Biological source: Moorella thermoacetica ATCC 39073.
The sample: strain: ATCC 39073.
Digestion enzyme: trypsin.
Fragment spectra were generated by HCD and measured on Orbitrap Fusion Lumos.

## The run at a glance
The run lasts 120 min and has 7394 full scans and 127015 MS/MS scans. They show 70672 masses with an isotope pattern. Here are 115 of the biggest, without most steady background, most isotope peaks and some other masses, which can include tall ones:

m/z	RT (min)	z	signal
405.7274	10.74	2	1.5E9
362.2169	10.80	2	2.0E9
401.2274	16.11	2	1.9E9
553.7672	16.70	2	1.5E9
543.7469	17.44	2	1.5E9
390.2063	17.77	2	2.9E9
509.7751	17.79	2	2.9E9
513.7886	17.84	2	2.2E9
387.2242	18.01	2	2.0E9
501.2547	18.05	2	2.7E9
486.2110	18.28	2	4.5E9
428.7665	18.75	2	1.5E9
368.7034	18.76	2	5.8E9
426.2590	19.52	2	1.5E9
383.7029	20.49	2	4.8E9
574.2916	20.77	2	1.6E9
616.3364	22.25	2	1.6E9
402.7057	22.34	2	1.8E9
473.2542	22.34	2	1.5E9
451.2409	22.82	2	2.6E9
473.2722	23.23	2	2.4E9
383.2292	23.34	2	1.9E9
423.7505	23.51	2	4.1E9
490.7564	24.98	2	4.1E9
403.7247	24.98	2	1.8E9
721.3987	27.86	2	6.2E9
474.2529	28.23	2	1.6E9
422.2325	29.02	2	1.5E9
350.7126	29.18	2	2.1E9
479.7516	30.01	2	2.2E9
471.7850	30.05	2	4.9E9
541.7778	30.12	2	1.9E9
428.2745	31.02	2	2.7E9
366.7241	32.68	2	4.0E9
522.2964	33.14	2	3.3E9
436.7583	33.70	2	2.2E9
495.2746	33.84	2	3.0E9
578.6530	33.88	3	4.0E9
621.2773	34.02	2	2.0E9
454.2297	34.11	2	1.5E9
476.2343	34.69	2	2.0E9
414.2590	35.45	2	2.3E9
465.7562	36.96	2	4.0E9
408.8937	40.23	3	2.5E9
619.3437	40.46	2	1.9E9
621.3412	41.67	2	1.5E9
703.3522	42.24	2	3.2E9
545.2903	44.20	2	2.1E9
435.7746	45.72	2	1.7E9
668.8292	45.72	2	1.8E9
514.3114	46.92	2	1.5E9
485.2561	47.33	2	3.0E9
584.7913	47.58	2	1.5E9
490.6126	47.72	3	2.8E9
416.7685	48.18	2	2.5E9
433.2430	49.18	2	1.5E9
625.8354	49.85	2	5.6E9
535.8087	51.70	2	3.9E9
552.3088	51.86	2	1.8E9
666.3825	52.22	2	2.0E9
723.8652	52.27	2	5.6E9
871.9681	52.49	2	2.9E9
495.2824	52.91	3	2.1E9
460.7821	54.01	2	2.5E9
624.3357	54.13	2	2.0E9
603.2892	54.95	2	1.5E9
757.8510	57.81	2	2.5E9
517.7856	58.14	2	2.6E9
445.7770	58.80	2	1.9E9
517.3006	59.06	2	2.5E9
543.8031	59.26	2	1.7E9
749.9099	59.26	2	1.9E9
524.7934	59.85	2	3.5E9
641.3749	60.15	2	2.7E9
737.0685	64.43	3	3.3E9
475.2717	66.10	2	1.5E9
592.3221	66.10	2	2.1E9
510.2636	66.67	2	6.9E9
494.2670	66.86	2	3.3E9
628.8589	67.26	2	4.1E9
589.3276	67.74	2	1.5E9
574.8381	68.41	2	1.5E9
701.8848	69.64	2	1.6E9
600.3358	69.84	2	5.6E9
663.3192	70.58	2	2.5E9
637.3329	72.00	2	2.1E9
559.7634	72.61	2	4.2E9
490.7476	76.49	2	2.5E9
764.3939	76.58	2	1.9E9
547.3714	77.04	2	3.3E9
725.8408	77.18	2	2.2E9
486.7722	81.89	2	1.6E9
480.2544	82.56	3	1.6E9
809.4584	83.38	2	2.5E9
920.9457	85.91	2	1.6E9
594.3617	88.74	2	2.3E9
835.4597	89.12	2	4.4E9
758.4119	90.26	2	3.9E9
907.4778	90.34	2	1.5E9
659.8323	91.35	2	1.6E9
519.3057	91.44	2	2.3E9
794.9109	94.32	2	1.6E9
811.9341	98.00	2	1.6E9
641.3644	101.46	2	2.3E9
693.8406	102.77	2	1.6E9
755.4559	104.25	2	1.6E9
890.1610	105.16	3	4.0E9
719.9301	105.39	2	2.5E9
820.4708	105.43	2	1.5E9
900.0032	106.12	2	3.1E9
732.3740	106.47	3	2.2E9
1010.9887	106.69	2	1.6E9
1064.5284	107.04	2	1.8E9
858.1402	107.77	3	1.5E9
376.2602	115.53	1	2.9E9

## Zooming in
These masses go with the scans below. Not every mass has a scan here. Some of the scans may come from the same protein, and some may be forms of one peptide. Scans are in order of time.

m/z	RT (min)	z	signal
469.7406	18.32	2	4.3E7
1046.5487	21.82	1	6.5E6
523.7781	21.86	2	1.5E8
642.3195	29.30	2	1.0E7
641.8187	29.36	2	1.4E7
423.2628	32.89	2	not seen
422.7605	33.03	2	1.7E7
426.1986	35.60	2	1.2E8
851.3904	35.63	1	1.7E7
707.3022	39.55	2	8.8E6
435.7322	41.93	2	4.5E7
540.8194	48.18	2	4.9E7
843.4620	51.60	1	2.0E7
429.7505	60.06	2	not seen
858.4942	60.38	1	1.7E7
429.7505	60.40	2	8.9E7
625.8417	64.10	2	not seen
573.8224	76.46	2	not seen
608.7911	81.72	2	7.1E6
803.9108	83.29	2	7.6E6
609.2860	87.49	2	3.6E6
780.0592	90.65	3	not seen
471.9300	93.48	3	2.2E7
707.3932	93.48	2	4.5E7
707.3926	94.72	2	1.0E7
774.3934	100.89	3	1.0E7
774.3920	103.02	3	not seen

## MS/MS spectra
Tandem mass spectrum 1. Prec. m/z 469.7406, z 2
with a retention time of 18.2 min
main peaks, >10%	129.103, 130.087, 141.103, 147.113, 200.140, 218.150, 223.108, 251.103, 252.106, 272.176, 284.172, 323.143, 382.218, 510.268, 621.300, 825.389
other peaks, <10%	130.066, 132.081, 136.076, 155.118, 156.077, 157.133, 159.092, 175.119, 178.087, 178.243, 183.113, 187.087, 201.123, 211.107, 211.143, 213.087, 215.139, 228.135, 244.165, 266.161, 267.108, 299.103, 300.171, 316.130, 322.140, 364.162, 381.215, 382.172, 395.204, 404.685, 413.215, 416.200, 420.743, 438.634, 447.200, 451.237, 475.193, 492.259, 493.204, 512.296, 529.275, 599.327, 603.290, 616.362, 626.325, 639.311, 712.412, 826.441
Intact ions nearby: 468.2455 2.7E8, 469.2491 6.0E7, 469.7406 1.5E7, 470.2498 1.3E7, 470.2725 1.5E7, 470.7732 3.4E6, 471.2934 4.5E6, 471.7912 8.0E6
Fragment assignments: y1-H2O 129.103, y1-NH3 130.087, y1 147.113, Imm-W 159.092, y2-H2O 266.161, a2 272.176, y2 284.172, b2 300.171, int. PEH 364.162, y3-H2O 395.204, y6-NH3++ 404.685, y3 413.215, y4-H2O 492.259, int. EPEH 493.204, y4 510.268, y5-H2O 621.300, y5 639.311, y6 825.389
Sequence: IWEPEHK (very likely, 95%)
From: Adenylosuccinate lyase (Moth_2052, Q2RGU1)

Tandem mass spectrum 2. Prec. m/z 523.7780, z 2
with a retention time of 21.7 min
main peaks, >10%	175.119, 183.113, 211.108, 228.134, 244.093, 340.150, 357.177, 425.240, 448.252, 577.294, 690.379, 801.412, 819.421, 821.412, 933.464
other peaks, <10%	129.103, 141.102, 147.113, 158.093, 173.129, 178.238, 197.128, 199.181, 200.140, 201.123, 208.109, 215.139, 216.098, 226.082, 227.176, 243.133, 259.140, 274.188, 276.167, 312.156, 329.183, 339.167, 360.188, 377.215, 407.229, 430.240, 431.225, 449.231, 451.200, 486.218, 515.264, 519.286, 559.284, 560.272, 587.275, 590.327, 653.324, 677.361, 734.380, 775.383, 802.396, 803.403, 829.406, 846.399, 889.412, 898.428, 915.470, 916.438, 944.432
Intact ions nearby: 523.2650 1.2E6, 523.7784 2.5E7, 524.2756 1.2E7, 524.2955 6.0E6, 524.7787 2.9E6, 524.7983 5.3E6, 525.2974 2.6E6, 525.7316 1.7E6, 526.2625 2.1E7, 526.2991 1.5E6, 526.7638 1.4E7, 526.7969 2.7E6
Fragment assignments: y1-NH3 158.093, y1 175.119, a2 200.140, b2-NH3 211.108, int. EI-CO 215.139, int. NE-CO 216.098, int. NE-H2O 226.082, b2 228.134, int. EI 243.133, int. NE 244.093, y2-NH3 259.140, y2 276.167, a3 329.183, b3-H2O 339.167, b3-NH3 340.150, b3 357.177, y3-NH3 360.188, y3 377.215, y4-H2O 430.240, y4-NH3 431.225, y4 448.252, int. NEIE 486.218, precursor-NH3++ 515.264, y5-H2O 559.284, y5-NH3 560.272, y5 577.294, y6 690.379, y7-H2O 801.412, y7-NH3 802.396, y7 819.421, y8-NH3 916.438, y8 933.464
Sequence: INEIEATTR (near certain, 99%)
From: Adenylosuccinate lyase (Moth_2052, Q2RGU1)
Apparently also in the isolation window: LLSGSASSVAR/2 at m/z 524.29, with b2 227.176, y5 519.286, y6 590.327, y7 677.361, y8 734.380, y9 821.412

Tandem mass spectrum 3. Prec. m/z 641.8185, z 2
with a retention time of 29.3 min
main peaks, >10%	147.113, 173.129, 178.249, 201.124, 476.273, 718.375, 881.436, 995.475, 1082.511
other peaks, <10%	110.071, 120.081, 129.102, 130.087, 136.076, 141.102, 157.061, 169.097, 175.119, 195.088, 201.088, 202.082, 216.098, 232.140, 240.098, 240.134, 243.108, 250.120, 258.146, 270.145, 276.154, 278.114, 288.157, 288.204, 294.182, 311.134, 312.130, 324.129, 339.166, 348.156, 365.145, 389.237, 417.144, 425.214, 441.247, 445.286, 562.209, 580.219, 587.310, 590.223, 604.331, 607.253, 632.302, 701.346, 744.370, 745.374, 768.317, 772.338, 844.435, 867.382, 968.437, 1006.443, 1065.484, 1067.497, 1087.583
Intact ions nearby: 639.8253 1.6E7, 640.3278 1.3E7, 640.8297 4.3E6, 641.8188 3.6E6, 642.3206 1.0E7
Fragment assignments: y1-H2O 129.102, y1-NH3 130.087, Imm-Y 136.076, y1 147.113, a2 173.129, b2 201.124, int. SN 202.082, int. QS 216.098, int. NQ 243.108, int. NY-CO 250.120, y2-H2O 258.146, b3-H2O 270.145, y2 276.154, int. NY 278.114, b3 288.157, int. SNY 365.145, y3 389.237, y4 476.273, y5-NH3 587.310, y5 604.331, y6-NH3 701.346, y6 718.375, y7 881.436, y8 995.475, y9-NH3 1065.484, y9 1082.511
Sequence: SLSNYNQSLEK (near certain, 99%)
From: Copper amine oxidase-like protein (Moth_1004, Q2RJS0)

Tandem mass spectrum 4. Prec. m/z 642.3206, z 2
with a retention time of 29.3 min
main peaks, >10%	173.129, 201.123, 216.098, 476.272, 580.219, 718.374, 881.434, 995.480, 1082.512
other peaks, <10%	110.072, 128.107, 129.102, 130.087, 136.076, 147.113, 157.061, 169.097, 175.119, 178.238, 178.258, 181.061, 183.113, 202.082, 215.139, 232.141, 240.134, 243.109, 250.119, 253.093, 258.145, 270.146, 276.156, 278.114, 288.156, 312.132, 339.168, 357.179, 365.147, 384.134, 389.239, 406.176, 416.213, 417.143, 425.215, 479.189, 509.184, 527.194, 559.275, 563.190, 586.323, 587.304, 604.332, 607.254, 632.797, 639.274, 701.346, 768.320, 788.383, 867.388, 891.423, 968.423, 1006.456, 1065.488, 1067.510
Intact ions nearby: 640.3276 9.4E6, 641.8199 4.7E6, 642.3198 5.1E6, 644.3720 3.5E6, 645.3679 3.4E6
Fragment assignments: y1-H2O 129.102, y1-NH3 130.087, Imm-Y 136.076, y1 147.113, a2 173.129, b2-H2O 183.113, b2 201.123, int. SN 202.082, int. QS 216.098, int. NQ 243.109, int. NY-CO 250.119, y2-H2O 258.145, b3-H2O 270.146, y2 276.156, int. NY 278.114, b3 288.156, int. SNY 365.147, y3 389.239, int. YNQ 406.176, y4 476.272, int. SNYN 479.189, y5-H2O 586.323, y5-NH3 587.304, y5 604.332, y6-NH3 701.346, y6 718.374, y7 881.434, y8 995.480, y9-NH3 1065.488, y9 1082.512
Sequence: SLSNYNQSLEK as its M+1 isotope (near certain, 99%)
From: Copper amine oxidase-like protein (Moth_1004, Q2RJS0)

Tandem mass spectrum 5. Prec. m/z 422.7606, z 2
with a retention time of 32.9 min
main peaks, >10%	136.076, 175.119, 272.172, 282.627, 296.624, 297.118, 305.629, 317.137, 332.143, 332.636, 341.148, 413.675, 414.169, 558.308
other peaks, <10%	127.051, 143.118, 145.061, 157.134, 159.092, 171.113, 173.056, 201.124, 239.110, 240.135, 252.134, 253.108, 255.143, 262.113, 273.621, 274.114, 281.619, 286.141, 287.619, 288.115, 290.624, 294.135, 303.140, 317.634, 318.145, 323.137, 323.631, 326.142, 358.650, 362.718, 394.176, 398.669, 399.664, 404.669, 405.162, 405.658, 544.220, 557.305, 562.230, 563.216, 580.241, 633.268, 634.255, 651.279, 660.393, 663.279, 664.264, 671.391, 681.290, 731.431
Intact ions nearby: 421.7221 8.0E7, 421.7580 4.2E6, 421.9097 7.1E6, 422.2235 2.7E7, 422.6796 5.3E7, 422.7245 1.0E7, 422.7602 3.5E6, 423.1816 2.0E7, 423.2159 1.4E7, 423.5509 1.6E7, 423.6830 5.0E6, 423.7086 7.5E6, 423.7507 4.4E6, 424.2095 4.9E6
Fragment assignments: a2 157.134, y6 660.393, y7 731.431
Sequence: LAGETLIK (very likely, 90%)
From: Copper amine oxidase-like protein (Moth_1004, Q2RJS0)

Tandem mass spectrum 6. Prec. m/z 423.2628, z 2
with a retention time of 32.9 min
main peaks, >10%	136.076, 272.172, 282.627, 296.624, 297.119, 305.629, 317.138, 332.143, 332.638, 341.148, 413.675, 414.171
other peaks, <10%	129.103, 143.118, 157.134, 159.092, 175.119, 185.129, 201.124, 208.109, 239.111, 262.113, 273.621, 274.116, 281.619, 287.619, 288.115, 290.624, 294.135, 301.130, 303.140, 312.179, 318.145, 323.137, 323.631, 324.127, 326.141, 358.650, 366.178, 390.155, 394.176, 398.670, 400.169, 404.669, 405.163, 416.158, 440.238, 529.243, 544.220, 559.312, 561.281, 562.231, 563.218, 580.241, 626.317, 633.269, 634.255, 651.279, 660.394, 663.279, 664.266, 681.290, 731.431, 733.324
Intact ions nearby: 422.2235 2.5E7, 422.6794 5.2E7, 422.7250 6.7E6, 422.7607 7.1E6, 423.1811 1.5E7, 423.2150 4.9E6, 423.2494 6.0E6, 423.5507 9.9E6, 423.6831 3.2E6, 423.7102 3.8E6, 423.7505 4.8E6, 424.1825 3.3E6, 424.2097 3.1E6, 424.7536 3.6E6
Fragment assignments: none made
Sequence: unidentified

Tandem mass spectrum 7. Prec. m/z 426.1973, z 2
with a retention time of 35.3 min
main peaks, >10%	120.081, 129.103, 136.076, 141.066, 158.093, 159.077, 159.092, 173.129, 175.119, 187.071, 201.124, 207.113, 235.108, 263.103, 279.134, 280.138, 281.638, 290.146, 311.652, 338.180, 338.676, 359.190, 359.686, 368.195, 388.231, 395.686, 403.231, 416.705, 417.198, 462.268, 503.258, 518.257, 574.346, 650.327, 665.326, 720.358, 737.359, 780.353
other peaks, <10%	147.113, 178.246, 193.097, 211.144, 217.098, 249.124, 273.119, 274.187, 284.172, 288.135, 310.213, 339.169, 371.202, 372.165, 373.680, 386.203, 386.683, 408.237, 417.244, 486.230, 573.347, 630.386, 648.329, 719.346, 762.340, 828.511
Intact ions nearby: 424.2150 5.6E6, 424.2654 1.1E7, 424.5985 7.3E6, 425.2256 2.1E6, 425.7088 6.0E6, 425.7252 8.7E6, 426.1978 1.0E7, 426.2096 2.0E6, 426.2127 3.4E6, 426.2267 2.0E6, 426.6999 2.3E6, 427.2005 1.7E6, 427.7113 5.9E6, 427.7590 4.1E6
Fragment assignments: Imm-F 120.081, y1-NH3 158.093, a2 159.077, y1 175.119, b2 187.071, y2-NH3 273.119, y2 290.146, y3-NH3 386.203, y3 403.231, precursor-H2O++ 417.198, y4 518.257, y5 665.326, y6-H2O 762.340, y6 780.353
Sequence: ADFDIDR (near certain, 99%)
From: Adenylosuccinate lyase (Moth_2052, Q2RGU1)

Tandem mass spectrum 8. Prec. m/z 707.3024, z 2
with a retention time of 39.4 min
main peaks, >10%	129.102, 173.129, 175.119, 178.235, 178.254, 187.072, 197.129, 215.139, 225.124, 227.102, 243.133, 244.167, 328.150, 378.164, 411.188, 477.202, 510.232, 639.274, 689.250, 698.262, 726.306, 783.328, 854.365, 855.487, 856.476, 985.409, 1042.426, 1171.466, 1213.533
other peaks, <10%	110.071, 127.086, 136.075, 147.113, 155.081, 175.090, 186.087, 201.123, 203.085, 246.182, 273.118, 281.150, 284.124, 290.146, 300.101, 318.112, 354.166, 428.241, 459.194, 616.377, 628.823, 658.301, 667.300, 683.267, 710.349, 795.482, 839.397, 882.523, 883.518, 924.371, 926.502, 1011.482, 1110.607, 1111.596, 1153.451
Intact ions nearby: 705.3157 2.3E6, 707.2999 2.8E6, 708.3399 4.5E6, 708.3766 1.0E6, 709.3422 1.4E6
Fragment assignments: Imm-Y 136.075, int. MA-CO 175.090, y1 175.119, int. EG 187.072, int. MA 203.085, a2 215.139, b2-H2O 225.124, b2 243.133, y2-NH3 273.118, y2 290.146, int. EGM-H2O 300.101, int. EGM 318.112, b3-H2O 354.166, b4-H2O 411.188, y4 510.232, y5 639.274, y6 726.306, y7 783.328, y8 854.365, y9 985.409, y10 1042.426, y11-H2O 1153.451, y11 1171.466
Sequence: ELEGMAGSEGYDR (near certain, 99%)
From: Copper amine oxidase-like protein (Moth_1004, Q2RJS0)

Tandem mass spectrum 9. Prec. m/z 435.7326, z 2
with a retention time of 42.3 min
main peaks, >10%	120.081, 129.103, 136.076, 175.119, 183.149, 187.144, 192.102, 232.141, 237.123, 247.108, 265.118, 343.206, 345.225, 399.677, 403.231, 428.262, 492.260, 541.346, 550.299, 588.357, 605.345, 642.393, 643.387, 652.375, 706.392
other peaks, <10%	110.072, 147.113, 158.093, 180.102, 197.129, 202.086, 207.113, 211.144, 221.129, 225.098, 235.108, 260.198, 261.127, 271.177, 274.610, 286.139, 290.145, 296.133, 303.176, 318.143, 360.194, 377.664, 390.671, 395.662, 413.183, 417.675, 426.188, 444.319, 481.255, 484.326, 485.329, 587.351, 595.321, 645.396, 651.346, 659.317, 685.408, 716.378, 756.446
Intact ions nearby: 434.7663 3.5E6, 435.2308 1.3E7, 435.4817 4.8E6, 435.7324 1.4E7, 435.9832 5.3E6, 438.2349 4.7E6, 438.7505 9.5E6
Fragment assignments: Imm-Y 136.076, y1-NH3 158.093, y1 175.119, y2 232.141, a2 237.123, b2-H2O 247.108, b2 265.118, y5-CH4SO++ 271.177, y5++ 303.176, y3 345.225, b3-H2O 360.194, precursor-CH4SO++ 403.231, y4-CH4SO 428.262, y4 492.260, y5-CH4SO 541.346, y5 605.345, y6-CH4SO 642.393, y6 706.392
Sequence: YTLM(+15.99)IGR as its M+1 isotope (near certain, 99%)
From: Adenylosuccinate lyase (Moth_2052, Q2RGU1)

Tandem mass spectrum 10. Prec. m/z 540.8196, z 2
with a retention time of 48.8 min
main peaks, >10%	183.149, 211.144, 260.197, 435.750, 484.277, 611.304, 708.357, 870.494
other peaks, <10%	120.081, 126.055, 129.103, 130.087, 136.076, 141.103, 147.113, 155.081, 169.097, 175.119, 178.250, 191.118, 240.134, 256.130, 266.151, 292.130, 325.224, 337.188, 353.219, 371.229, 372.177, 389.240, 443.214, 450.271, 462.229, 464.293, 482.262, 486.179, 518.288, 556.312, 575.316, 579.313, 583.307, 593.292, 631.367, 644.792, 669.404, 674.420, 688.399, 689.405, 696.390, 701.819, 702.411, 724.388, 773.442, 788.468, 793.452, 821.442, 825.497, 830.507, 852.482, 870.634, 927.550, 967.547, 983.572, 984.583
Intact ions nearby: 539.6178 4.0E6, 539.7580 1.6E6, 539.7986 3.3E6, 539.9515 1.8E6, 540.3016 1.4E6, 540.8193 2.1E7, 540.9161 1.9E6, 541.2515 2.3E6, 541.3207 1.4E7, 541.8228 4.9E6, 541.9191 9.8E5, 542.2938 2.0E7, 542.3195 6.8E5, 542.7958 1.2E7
Fragment assignments: y1-H2O 129.103, y1-NH3 130.087, int. PA-CO 141.103, y1 147.113, int. PA 169.097, a2 183.149, b2 211.144, int. PAA 240.134, y2 260.197, int. PPA 266.151, int. PPAA 337.188, int. PAAL 353.219, y3-H2O 371.229, int. LEE 372.177, y3 389.240, y8++ 435.750, int. ALEE 443.214, b5 450.271, int. PAALE 482.262, y9++ 484.277, int. PPAALE 579.313, int. PAALEE 611.304, y5 631.367, y6 702.411, y7 773.442, a8 793.452, b8 821.442, y8-H2O 852.482, y8 870.494, y9 967.547
Sequence: IPPAALEEIK (near certain, 99%)
From: Adenylosuccinate lyase (Moth_2052, Q2RGU1)
Apparently also in the isolation window: AGYVLITADR/2 at m/z 539.80, with y1 175.119, b3 292.130, y4 462.229, y5 575.316, y6 688.399

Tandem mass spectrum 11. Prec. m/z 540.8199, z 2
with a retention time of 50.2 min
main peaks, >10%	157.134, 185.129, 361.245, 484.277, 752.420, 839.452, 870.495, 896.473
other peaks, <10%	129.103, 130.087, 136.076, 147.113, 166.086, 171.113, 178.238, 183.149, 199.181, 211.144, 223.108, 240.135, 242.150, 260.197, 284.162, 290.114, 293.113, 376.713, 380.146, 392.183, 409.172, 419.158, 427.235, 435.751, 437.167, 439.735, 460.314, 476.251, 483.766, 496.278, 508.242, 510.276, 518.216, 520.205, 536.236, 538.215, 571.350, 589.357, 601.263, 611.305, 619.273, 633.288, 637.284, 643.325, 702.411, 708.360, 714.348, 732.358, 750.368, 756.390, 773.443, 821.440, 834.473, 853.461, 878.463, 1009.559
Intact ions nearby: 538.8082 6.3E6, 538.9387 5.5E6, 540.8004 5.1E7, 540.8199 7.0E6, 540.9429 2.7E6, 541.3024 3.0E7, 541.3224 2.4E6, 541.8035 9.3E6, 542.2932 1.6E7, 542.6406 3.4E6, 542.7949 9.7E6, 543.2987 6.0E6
Same precursor as scan 10. Shared peaks include that scan's b8, y1, y2, y6, y7, y8, y8++ and y9++.
Fragment assignments: y1-H2O 129.103, y1-NH3 130.087, y1 147.113, a2 183.149, b2 211.144, y2 260.197, y8-NH3++ 427.235, y8++ 435.751, y9++ 484.277, y6 702.411, y7 773.443, b8 821.440, y8-NH3 853.461, y8 870.495
Sequence: IPPAALEEIK (near certain, 99%)
From: Adenylosuccinate lyase (Moth_2052, Q2RGU1)
Apparently also in the isolation window: ALGSYEVTLK/2 at m/z 540.80, with b2 185.129, b3 242.150, y3 361.245, y4 460.314, y5 589.357, y6 752.420, y7 839.452, y8 896.473, y9 1009.559

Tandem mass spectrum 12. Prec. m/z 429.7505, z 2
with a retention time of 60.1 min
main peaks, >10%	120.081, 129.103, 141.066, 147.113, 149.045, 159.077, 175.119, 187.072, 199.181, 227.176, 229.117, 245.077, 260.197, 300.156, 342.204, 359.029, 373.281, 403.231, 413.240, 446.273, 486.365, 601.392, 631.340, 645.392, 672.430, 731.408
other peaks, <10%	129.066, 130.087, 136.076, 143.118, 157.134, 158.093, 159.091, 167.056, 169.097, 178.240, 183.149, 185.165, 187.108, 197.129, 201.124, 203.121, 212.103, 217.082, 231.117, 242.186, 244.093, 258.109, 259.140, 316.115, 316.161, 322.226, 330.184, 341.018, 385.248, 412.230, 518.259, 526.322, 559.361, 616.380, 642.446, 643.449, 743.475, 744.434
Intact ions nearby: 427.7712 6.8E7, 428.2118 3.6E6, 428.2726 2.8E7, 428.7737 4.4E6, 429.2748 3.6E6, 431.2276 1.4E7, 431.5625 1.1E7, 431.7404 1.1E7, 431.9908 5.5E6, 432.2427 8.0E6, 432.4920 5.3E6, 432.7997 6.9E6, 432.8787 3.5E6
Fragment assignments: y1-H2O 129.103, y1-NH3 130.087, y1 147.113, a2 159.077, b2 187.072, y2-H2O 242.186, b3 258.109, y2 260.197, int. ADL 300.156, int. DLL 342.204, y3 373.281, int. ADLL 413.240, y4 486.365, y5 601.392, y6 672.430
Sequence: DAADLLLK (near certain, 99%)
From: Adenylosuccinate lyase (Moth_2052, Q2RGU1)

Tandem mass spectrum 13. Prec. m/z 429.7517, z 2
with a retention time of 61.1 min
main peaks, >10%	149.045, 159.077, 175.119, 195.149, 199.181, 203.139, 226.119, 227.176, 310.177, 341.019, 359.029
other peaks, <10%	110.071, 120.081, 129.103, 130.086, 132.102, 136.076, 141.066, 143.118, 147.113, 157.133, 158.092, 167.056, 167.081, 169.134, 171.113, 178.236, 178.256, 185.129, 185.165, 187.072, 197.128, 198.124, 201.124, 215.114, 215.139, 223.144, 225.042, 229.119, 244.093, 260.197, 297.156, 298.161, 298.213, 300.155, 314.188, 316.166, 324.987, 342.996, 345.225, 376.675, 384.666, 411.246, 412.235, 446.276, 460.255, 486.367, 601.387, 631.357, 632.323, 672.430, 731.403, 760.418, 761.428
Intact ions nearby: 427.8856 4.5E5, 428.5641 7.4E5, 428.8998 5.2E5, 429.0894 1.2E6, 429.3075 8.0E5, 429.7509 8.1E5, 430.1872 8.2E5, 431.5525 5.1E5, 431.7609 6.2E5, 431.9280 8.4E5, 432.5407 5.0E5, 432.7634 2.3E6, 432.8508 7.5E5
The same precursor as scan 12. Shared peaks include that scan's b2, y1, y2, y4, y5 and y6.
Fragment assignments: y1-H2O 129.103, y1-NH3 130.086, y1 147.113, a2 159.077, b2 187.072, y2 260.197, y4 486.367, y5 601.387, y6 672.430
Sequence: DAADLLLK (very likely, 90%)
From: Adenylosuccinate lyase (Moth_2052, Q2RGU1)

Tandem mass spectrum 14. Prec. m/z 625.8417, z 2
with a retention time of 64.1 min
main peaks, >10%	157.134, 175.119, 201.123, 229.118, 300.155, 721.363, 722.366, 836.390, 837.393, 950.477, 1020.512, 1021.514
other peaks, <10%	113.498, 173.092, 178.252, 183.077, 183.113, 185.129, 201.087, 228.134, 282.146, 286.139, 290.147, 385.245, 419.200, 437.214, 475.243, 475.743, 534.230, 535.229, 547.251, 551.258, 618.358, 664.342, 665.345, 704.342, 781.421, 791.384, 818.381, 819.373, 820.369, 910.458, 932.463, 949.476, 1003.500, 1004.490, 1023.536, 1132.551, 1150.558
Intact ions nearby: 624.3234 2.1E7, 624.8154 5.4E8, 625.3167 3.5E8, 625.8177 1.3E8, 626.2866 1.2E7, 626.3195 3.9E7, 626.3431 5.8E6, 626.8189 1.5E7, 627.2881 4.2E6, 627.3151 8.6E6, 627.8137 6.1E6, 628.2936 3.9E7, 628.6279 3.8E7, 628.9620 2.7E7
Fragment assignments: y1 175.119, b2 228.134, y6 618.358, y7 781.421, y8 910.458
Sequence: LNLEYTASLAR (very likely, 90%)
From: Copper amine oxidase-like protein (Moth_1004, Q2RJS0)
Apparently also in the isolation window: VEAINGLNFDR/2 at m/z 624.32, with b2 229.118, y2 290.147, b3 300.155, y3 437.214, y4 551.258, y5 664.342, y6 721.363

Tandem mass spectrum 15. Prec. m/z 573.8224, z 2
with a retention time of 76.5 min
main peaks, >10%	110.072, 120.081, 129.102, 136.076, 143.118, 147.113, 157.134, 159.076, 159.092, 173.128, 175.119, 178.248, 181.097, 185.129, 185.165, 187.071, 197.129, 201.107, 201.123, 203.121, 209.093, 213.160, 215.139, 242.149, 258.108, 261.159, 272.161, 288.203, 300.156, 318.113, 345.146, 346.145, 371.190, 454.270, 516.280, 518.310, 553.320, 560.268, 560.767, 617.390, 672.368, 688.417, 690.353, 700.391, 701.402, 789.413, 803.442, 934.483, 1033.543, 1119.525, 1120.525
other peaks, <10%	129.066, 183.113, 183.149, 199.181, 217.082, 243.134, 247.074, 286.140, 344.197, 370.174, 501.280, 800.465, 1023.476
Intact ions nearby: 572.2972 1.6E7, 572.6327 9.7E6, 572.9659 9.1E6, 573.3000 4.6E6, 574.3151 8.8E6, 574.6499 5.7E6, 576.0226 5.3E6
Fragment assignments: Imm-F 120.081, y1 175.119, a2 185.165, b2 213.160, int. DAV 286.140, int. MDA 318.113, b3 344.197, int. VMD 346.145, y4-NH3 501.280, y4 518.310, y6 688.417, y7 803.442, y8 934.483, y9 1033.543
Sequence: IVMDAVPFVR (near certain, 99%)
From: Copper amine oxidase-like protein (Moth_1004, Q2RJS0)

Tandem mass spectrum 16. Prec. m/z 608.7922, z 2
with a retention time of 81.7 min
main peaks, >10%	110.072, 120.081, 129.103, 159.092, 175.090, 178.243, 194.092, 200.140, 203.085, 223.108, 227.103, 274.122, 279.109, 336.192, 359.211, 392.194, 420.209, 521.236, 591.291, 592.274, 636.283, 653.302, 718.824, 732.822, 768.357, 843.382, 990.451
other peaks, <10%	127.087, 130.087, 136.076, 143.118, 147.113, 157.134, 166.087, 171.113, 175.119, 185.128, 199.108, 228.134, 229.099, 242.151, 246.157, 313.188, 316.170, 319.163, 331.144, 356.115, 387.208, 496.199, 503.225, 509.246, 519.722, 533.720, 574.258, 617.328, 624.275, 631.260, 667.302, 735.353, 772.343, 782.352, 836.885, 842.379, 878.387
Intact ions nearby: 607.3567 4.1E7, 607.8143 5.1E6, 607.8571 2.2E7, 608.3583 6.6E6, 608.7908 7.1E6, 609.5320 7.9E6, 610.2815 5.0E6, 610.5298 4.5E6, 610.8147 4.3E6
Fragment assignments: Imm-F 120.081, Imm-Y 136.076, y1 175.119, a2 200.140, b2 228.134, y4 509.246, y5 624.275, y7 842.379
Sequence: NLFAFDYNGR (very likely, 90%)
From: Copper amine oxidase-like protein (Moth_1004, Q2RJS0)

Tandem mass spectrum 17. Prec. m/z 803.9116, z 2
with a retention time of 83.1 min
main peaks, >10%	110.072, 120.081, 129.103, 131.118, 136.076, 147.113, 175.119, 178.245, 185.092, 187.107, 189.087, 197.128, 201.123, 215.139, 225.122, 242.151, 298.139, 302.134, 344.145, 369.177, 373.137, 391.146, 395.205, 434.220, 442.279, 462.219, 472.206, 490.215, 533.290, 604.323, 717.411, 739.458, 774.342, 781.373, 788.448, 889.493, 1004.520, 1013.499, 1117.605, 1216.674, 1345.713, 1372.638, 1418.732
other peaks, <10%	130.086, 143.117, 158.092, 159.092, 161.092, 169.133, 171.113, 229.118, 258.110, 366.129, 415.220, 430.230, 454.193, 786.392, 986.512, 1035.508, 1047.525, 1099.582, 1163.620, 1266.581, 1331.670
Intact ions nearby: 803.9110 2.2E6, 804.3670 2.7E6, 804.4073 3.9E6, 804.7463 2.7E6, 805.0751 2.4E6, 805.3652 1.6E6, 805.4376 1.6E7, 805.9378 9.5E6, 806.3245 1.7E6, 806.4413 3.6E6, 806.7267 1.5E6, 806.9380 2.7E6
Fragment assignments: int. AV-CO 143.117, y1-NH3 158.092, a2 161.092, int. AV 171.113, y1 175.119, b2 189.087, int. LD-CO 201.123, int. LD 229.118, b3-H2O 258.110, int. SDV 302.134, b4-H2O 373.137, b4 391.146, int. SDVL 415.220, y3 434.220, a5 462.219, b5-H2O 472.206, b5 490.215, y4 533.290, y5 604.323, y6 717.411, y7 788.448, y8 889.493, y9-H2O 986.512, y9 1004.520, y10 1117.605, y11 1216.674, y13 1418.732
Sequence: TSSDVLDTALAVQMR (near certain, 99%)
From: Adenylosuccinate lyase (Moth_2052, Q2RGU1)

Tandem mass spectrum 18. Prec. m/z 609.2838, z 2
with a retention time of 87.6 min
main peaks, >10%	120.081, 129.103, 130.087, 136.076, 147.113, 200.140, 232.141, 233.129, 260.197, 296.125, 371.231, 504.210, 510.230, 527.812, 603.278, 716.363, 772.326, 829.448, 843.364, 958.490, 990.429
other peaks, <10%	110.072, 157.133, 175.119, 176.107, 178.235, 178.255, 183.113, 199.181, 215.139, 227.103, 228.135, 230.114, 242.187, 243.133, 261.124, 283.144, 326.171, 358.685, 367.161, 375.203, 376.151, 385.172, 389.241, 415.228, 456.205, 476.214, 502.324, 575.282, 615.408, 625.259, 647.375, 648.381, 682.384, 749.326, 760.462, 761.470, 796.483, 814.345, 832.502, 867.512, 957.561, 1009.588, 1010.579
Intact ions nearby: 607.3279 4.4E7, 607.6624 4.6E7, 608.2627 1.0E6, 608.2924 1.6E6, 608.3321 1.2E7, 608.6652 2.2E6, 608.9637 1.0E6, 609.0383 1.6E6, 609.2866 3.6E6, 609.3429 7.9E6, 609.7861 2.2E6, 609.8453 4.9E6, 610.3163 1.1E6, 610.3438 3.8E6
Compared with scan 16, the neutral mass is about 0.98 Da heavier. Shared peaks include scan 16's b2 and y1. Shifted by that mass: scan 16's y4 to 510.230, y5 to 625.259, y7 to 843.364.
Fragment assignments: Imm-F 120.081, Imm-Y 136.076, y1 175.119, a2 200.140, b2 228.135, y2 232.141, b3 375.203, y4 510.230, y5 625.259, y6 772.326, y7 843.364, y8 990.429
Sequence: NLFAFDYN(+0.98)GR (near certain, 98%)
From: Copper amine oxidase-like protein (Moth_1004, Q2RJS0)

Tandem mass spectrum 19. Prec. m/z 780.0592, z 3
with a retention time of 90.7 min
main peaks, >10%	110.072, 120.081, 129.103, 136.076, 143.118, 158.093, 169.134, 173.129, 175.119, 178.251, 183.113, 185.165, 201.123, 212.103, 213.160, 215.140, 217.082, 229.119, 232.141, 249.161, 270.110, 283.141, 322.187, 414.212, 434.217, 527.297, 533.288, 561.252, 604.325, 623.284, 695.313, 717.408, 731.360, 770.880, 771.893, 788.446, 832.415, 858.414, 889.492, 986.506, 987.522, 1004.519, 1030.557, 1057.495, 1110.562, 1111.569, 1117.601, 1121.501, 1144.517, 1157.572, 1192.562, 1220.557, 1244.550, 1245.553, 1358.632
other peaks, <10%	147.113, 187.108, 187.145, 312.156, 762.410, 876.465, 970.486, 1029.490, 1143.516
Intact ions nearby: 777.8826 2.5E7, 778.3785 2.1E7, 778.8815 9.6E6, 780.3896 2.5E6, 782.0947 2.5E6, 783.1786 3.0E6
Fragment assignments: Imm-H 110.072, Imm-Y 136.076, y1-NH3 158.093, y1 175.119, int. VL-CO 185.165, int. LD-CO 201.123, int. VL 213.160, int. DT 217.082, int. LD 229.119, a2 249.161, b3 414.212, y3 434.217, b4 527.297, y4 533.288, b10++ 561.252, y5 604.325, y6 717.408, b6 731.360, y7 788.446, b16-H2O++ 858.414, y8 889.492, y9-H2O 986.506, y9 1004.519, b10-CH4SO 1057.495, y10 1117.601, b10 1121.501, a11 1192.562, b11 1220.557
Sequence: YIHLGM(+15.99)TSSDVLDTALAVQMR as its M+1 isotope (near certain, 99%)
From: Adenylosuccinate lyase (Moth_2052, Q2RGU1)

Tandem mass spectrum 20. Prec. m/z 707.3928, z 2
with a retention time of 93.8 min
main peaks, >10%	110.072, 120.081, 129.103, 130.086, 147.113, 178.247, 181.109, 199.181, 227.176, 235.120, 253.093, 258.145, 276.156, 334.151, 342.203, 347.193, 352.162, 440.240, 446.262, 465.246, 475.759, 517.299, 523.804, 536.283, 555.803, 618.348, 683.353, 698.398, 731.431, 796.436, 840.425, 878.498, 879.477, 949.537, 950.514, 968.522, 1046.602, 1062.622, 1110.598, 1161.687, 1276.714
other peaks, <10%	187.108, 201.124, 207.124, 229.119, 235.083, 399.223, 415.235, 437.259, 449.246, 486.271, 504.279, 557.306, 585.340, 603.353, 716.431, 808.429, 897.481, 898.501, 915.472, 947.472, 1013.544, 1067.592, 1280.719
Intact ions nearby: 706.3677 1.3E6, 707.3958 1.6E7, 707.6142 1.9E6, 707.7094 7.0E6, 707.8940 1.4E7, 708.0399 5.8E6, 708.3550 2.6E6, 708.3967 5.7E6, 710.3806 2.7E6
Fragment assignments: Imm-H 110.072, Imm-F 120.081, y1-H2O 129.103, y1-NH3 130.086, y1 147.113, b2-H2O 235.083, b2 253.093, y2-H2O 258.145, y2 276.156, b3-H2O 334.151, y3 347.193, b3 352.162, int. DVLA 399.223, b8-H2O++ 440.240, y4 446.262, b8++ 449.246, b4 465.246, b9-H2O++ 475.759, y5 517.299, b5 536.283, y6 618.348, b6 683.353, y7 731.431, b7 796.436, y8 878.498, b8-H2O 879.477, b8 897.481, y9 949.537, b9-H2O 950.514, b9 968.522, y10 1062.622, b10 1067.592, y11 1161.687, y12 1276.714
Sequence: HDVLAFLTAVAEK (near certain, 99%)
From: Adenylosuccinate lyase (Moth_2052, Q2RGU1)

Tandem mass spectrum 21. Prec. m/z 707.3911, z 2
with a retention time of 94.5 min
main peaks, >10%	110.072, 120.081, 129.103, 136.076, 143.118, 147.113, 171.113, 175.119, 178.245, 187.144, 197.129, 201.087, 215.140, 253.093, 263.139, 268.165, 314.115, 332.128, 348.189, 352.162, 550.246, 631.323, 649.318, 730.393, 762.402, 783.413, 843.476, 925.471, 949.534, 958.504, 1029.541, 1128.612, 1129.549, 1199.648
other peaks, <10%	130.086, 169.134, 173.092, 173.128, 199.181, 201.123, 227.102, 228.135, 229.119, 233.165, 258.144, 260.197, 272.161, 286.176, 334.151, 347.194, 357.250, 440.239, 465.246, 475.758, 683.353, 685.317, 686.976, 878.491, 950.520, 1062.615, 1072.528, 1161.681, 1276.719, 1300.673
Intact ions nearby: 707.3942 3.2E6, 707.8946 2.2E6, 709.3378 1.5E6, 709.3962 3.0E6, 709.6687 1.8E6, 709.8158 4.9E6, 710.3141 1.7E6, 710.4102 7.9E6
The same precursor as scan 20. The peaks in common include that scan's b6, y1, y3, y8, y9, y10, y11 and y12.
Fragment assignments: Imm-H 110.072, Imm-F 120.081, y1-H2O 129.103, y1-NH3 130.086, y1 147.113, b2 253.093, y2-H2O 258.144, b3-H2O 334.151, y3 347.194, b3 352.162, b8-H2O++ 440.239, b4 465.246, b9-H2O++ 475.758, b6 683.353, y8 878.491, y9 949.534, b9-H2O 950.520, y10 1062.615, y11 1161.681, y12 1276.719
Sequence: HDVLAFLTAVAEK (near certain, 99%)
From: Adenylosuccinate lyase (Moth_2052, Q2RGU1)

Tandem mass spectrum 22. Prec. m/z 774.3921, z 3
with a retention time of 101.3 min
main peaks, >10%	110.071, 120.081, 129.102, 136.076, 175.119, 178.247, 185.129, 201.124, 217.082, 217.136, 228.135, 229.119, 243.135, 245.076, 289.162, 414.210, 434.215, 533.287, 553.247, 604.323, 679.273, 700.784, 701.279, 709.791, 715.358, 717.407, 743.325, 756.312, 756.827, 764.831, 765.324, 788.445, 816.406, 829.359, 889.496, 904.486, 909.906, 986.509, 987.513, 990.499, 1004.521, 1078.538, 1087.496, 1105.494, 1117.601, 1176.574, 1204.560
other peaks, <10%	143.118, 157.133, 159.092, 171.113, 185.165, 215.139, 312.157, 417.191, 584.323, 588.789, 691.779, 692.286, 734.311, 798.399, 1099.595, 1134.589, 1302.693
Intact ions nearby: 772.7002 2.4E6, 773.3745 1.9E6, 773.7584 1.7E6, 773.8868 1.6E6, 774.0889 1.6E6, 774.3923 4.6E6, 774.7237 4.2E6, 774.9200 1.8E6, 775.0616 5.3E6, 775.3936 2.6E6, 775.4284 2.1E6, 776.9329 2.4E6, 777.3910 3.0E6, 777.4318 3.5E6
Compared with scan 17, this peptide measures about 714.35 Da heavier. The peaks in common include that scan's y3, y4, y5, y6, y7, y8, y9 and y10. Shifted by that mass: scan 17's b4 to 1105.494 (b10 here), b5 to 1204.560 (b11 here).
Fragment assignments: Imm-H 110.071, Imm-Y 136.076, int. LG-CO 143.118, int. AL-CO 157.133, int. LG 171.113, y1 175.119, int. AL 185.129, int. LD-CO 201.124, int. DT 217.082, int. VQ 228.135, int. LD 229.119, b3 414.210, y3-NH3 417.191, y3 434.215, y4 533.287, b10++ 553.247, b5 584.323, y5 604.323, b6 715.358, y6 717.407, y7 788.445, b7-H2O 798.399, b7 816.406, y8 889.496, y9-H2O 986.509, y9-H2O isotope 987.513, y9 1004.521, b10-H2O 1087.496, y10-H2O 1099.595, b10 1105.494, y10 1117.601, a11 1176.574, b11 1204.560
Sequence: YIHLGMTSSDVLDTALAVQMR (near certain, 99%)
From: Adenylosuccinate lyase (Moth_2052, Q2RGU1)

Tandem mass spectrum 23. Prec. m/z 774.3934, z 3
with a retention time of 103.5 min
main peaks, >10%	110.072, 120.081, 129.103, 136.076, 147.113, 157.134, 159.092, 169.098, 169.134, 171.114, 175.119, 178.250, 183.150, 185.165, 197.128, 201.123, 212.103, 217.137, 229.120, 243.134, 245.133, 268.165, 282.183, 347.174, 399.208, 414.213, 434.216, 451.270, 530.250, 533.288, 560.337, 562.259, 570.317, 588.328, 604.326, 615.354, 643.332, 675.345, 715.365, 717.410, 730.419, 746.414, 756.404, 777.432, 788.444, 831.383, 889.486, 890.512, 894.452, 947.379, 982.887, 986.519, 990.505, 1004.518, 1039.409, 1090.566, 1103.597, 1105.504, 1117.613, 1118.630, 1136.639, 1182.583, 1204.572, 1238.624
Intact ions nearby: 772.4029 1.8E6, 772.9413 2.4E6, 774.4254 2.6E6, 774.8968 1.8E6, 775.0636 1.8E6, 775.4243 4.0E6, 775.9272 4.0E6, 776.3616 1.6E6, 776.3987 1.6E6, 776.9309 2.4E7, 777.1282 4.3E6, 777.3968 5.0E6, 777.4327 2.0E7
Same precursor as scan 22, but 2 min later. The peaks in common include that scan's y3, y4, y5, y6, y7, y8, y9 and y10.
Fragment assignments: Imm-H 110.072, Imm-Y 136.076, y1 175.119, b3 414.213, y3 434.216, y4 533.288, y5 604.326, b6 715.365, y6 717.410, y7 788.444, y8 889.486, y9-H2O 986.519, y9 1004.518, b10 1105.504, y10 1117.613, b11 1204.572
Sequence: YIHLGMTSSDVLDTALAVQMR (near certain, 99%)
From: Adenylosuccinate lyase (Moth_2052, Q2RGU1)

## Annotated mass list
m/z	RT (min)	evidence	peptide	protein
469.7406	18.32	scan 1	IWEPEHK	Adenylosuccinate lyase (Q2RGU1)
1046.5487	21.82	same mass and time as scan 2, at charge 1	INEIEATTR	Adenylosuccinate lyase (Q2RGU1)
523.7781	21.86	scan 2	INEIEATTR	Adenylosuccinate lyase (Q2RGU1)
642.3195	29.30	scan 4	SLSNYNQSLEK as its M+1 isotope	Copper amine oxidase-like protein (Q2RJS0)
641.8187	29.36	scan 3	SLSNYNQSLEK	Copper amine oxidase-like protein (Q2RJS0)
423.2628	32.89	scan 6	unknown	-
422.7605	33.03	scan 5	LAGETLIK	Copper amine oxidase-like protein (Q2RJS0)
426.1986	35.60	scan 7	ADFDIDR	Adenylosuccinate lyase (Q2RGU1)
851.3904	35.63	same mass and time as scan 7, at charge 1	ADFDIDR	Adenylosuccinate lyase (Q2RGU1)
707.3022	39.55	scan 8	ELEGMAGSEGYDR	Copper amine oxidase-like protein (Q2RJS0)
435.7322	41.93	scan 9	YTLM(+15.99)IGR as its M+1 isotope	Adenylosuccinate lyase (Q2RGU1)
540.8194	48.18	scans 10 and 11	IPPAALEEIK	Adenylosuccinate lyase (Q2RGU1)
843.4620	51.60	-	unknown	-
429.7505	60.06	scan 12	DAADLLLK	Adenylosuccinate lyase (Q2RGU1)
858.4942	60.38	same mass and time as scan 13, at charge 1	DAADLLLK	Adenylosuccinate lyase (Q2RGU1)
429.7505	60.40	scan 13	DAADLLLK	Adenylosuccinate lyase (Q2RGU1)
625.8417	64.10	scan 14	LNLEYTASLAR	Copper amine oxidase-like protein (Q2RJS0)
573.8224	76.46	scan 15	IVMDAVPFVR	Copper amine oxidase-like protein (Q2RJS0)
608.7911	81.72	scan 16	NLFAFDYNGR	Copper amine oxidase-like protein (Q2RJS0)
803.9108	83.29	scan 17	TSSDVLDTALAVQMR	Adenylosuccinate lyase (Q2RGU1)
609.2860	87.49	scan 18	NLFAFDYN(+0.98)GR	Copper amine oxidase-like protein (Q2RJS0)
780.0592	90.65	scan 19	YIHLGM(+15.99)TSSDVLDTALAVQMR as its M+1 isotope	Adenylosuccinate lyase (Q2RGU1)
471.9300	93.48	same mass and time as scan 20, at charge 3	HDVLAFLTAVAEK	Adenylosuccinate lyase (Q2RGU1)
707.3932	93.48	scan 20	HDVLAFLTAVAEK	Adenylosuccinate lyase (Q2RGU1)
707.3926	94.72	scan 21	HDVLAFLTAVAEK	Adenylosuccinate lyase (Q2RGU1)
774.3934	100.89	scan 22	YIHLGMTSSDVLDTALAVQMR	Adenylosuccinate lyase (Q2RGU1)
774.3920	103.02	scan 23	YIHLGMTSSDVLDTALAVQMR	Adenylosuccinate lyase (Q2RGU1)

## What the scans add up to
- Scans 1, 2, 7, 9, 10, 11, 12, 13, 17, 19, 20, 21, 22 and 23: 9 peptides of Adenylosuccinate lyase (Moth_2052, Q2RGU1). These scans cover residues 13-19, 40-49, 52-80, 87-115 and 133-139 of its 431 residues.
- Scans 3, 4, 5, 8, 14, 15, 16 and 18: 6 peptides of Copper amine oxidase-like protein (Moth_1004, Q2RJS0). These scans cover residues 50-59, 213-223, 270-293, 317-324 and 379-388 of its 421 residues.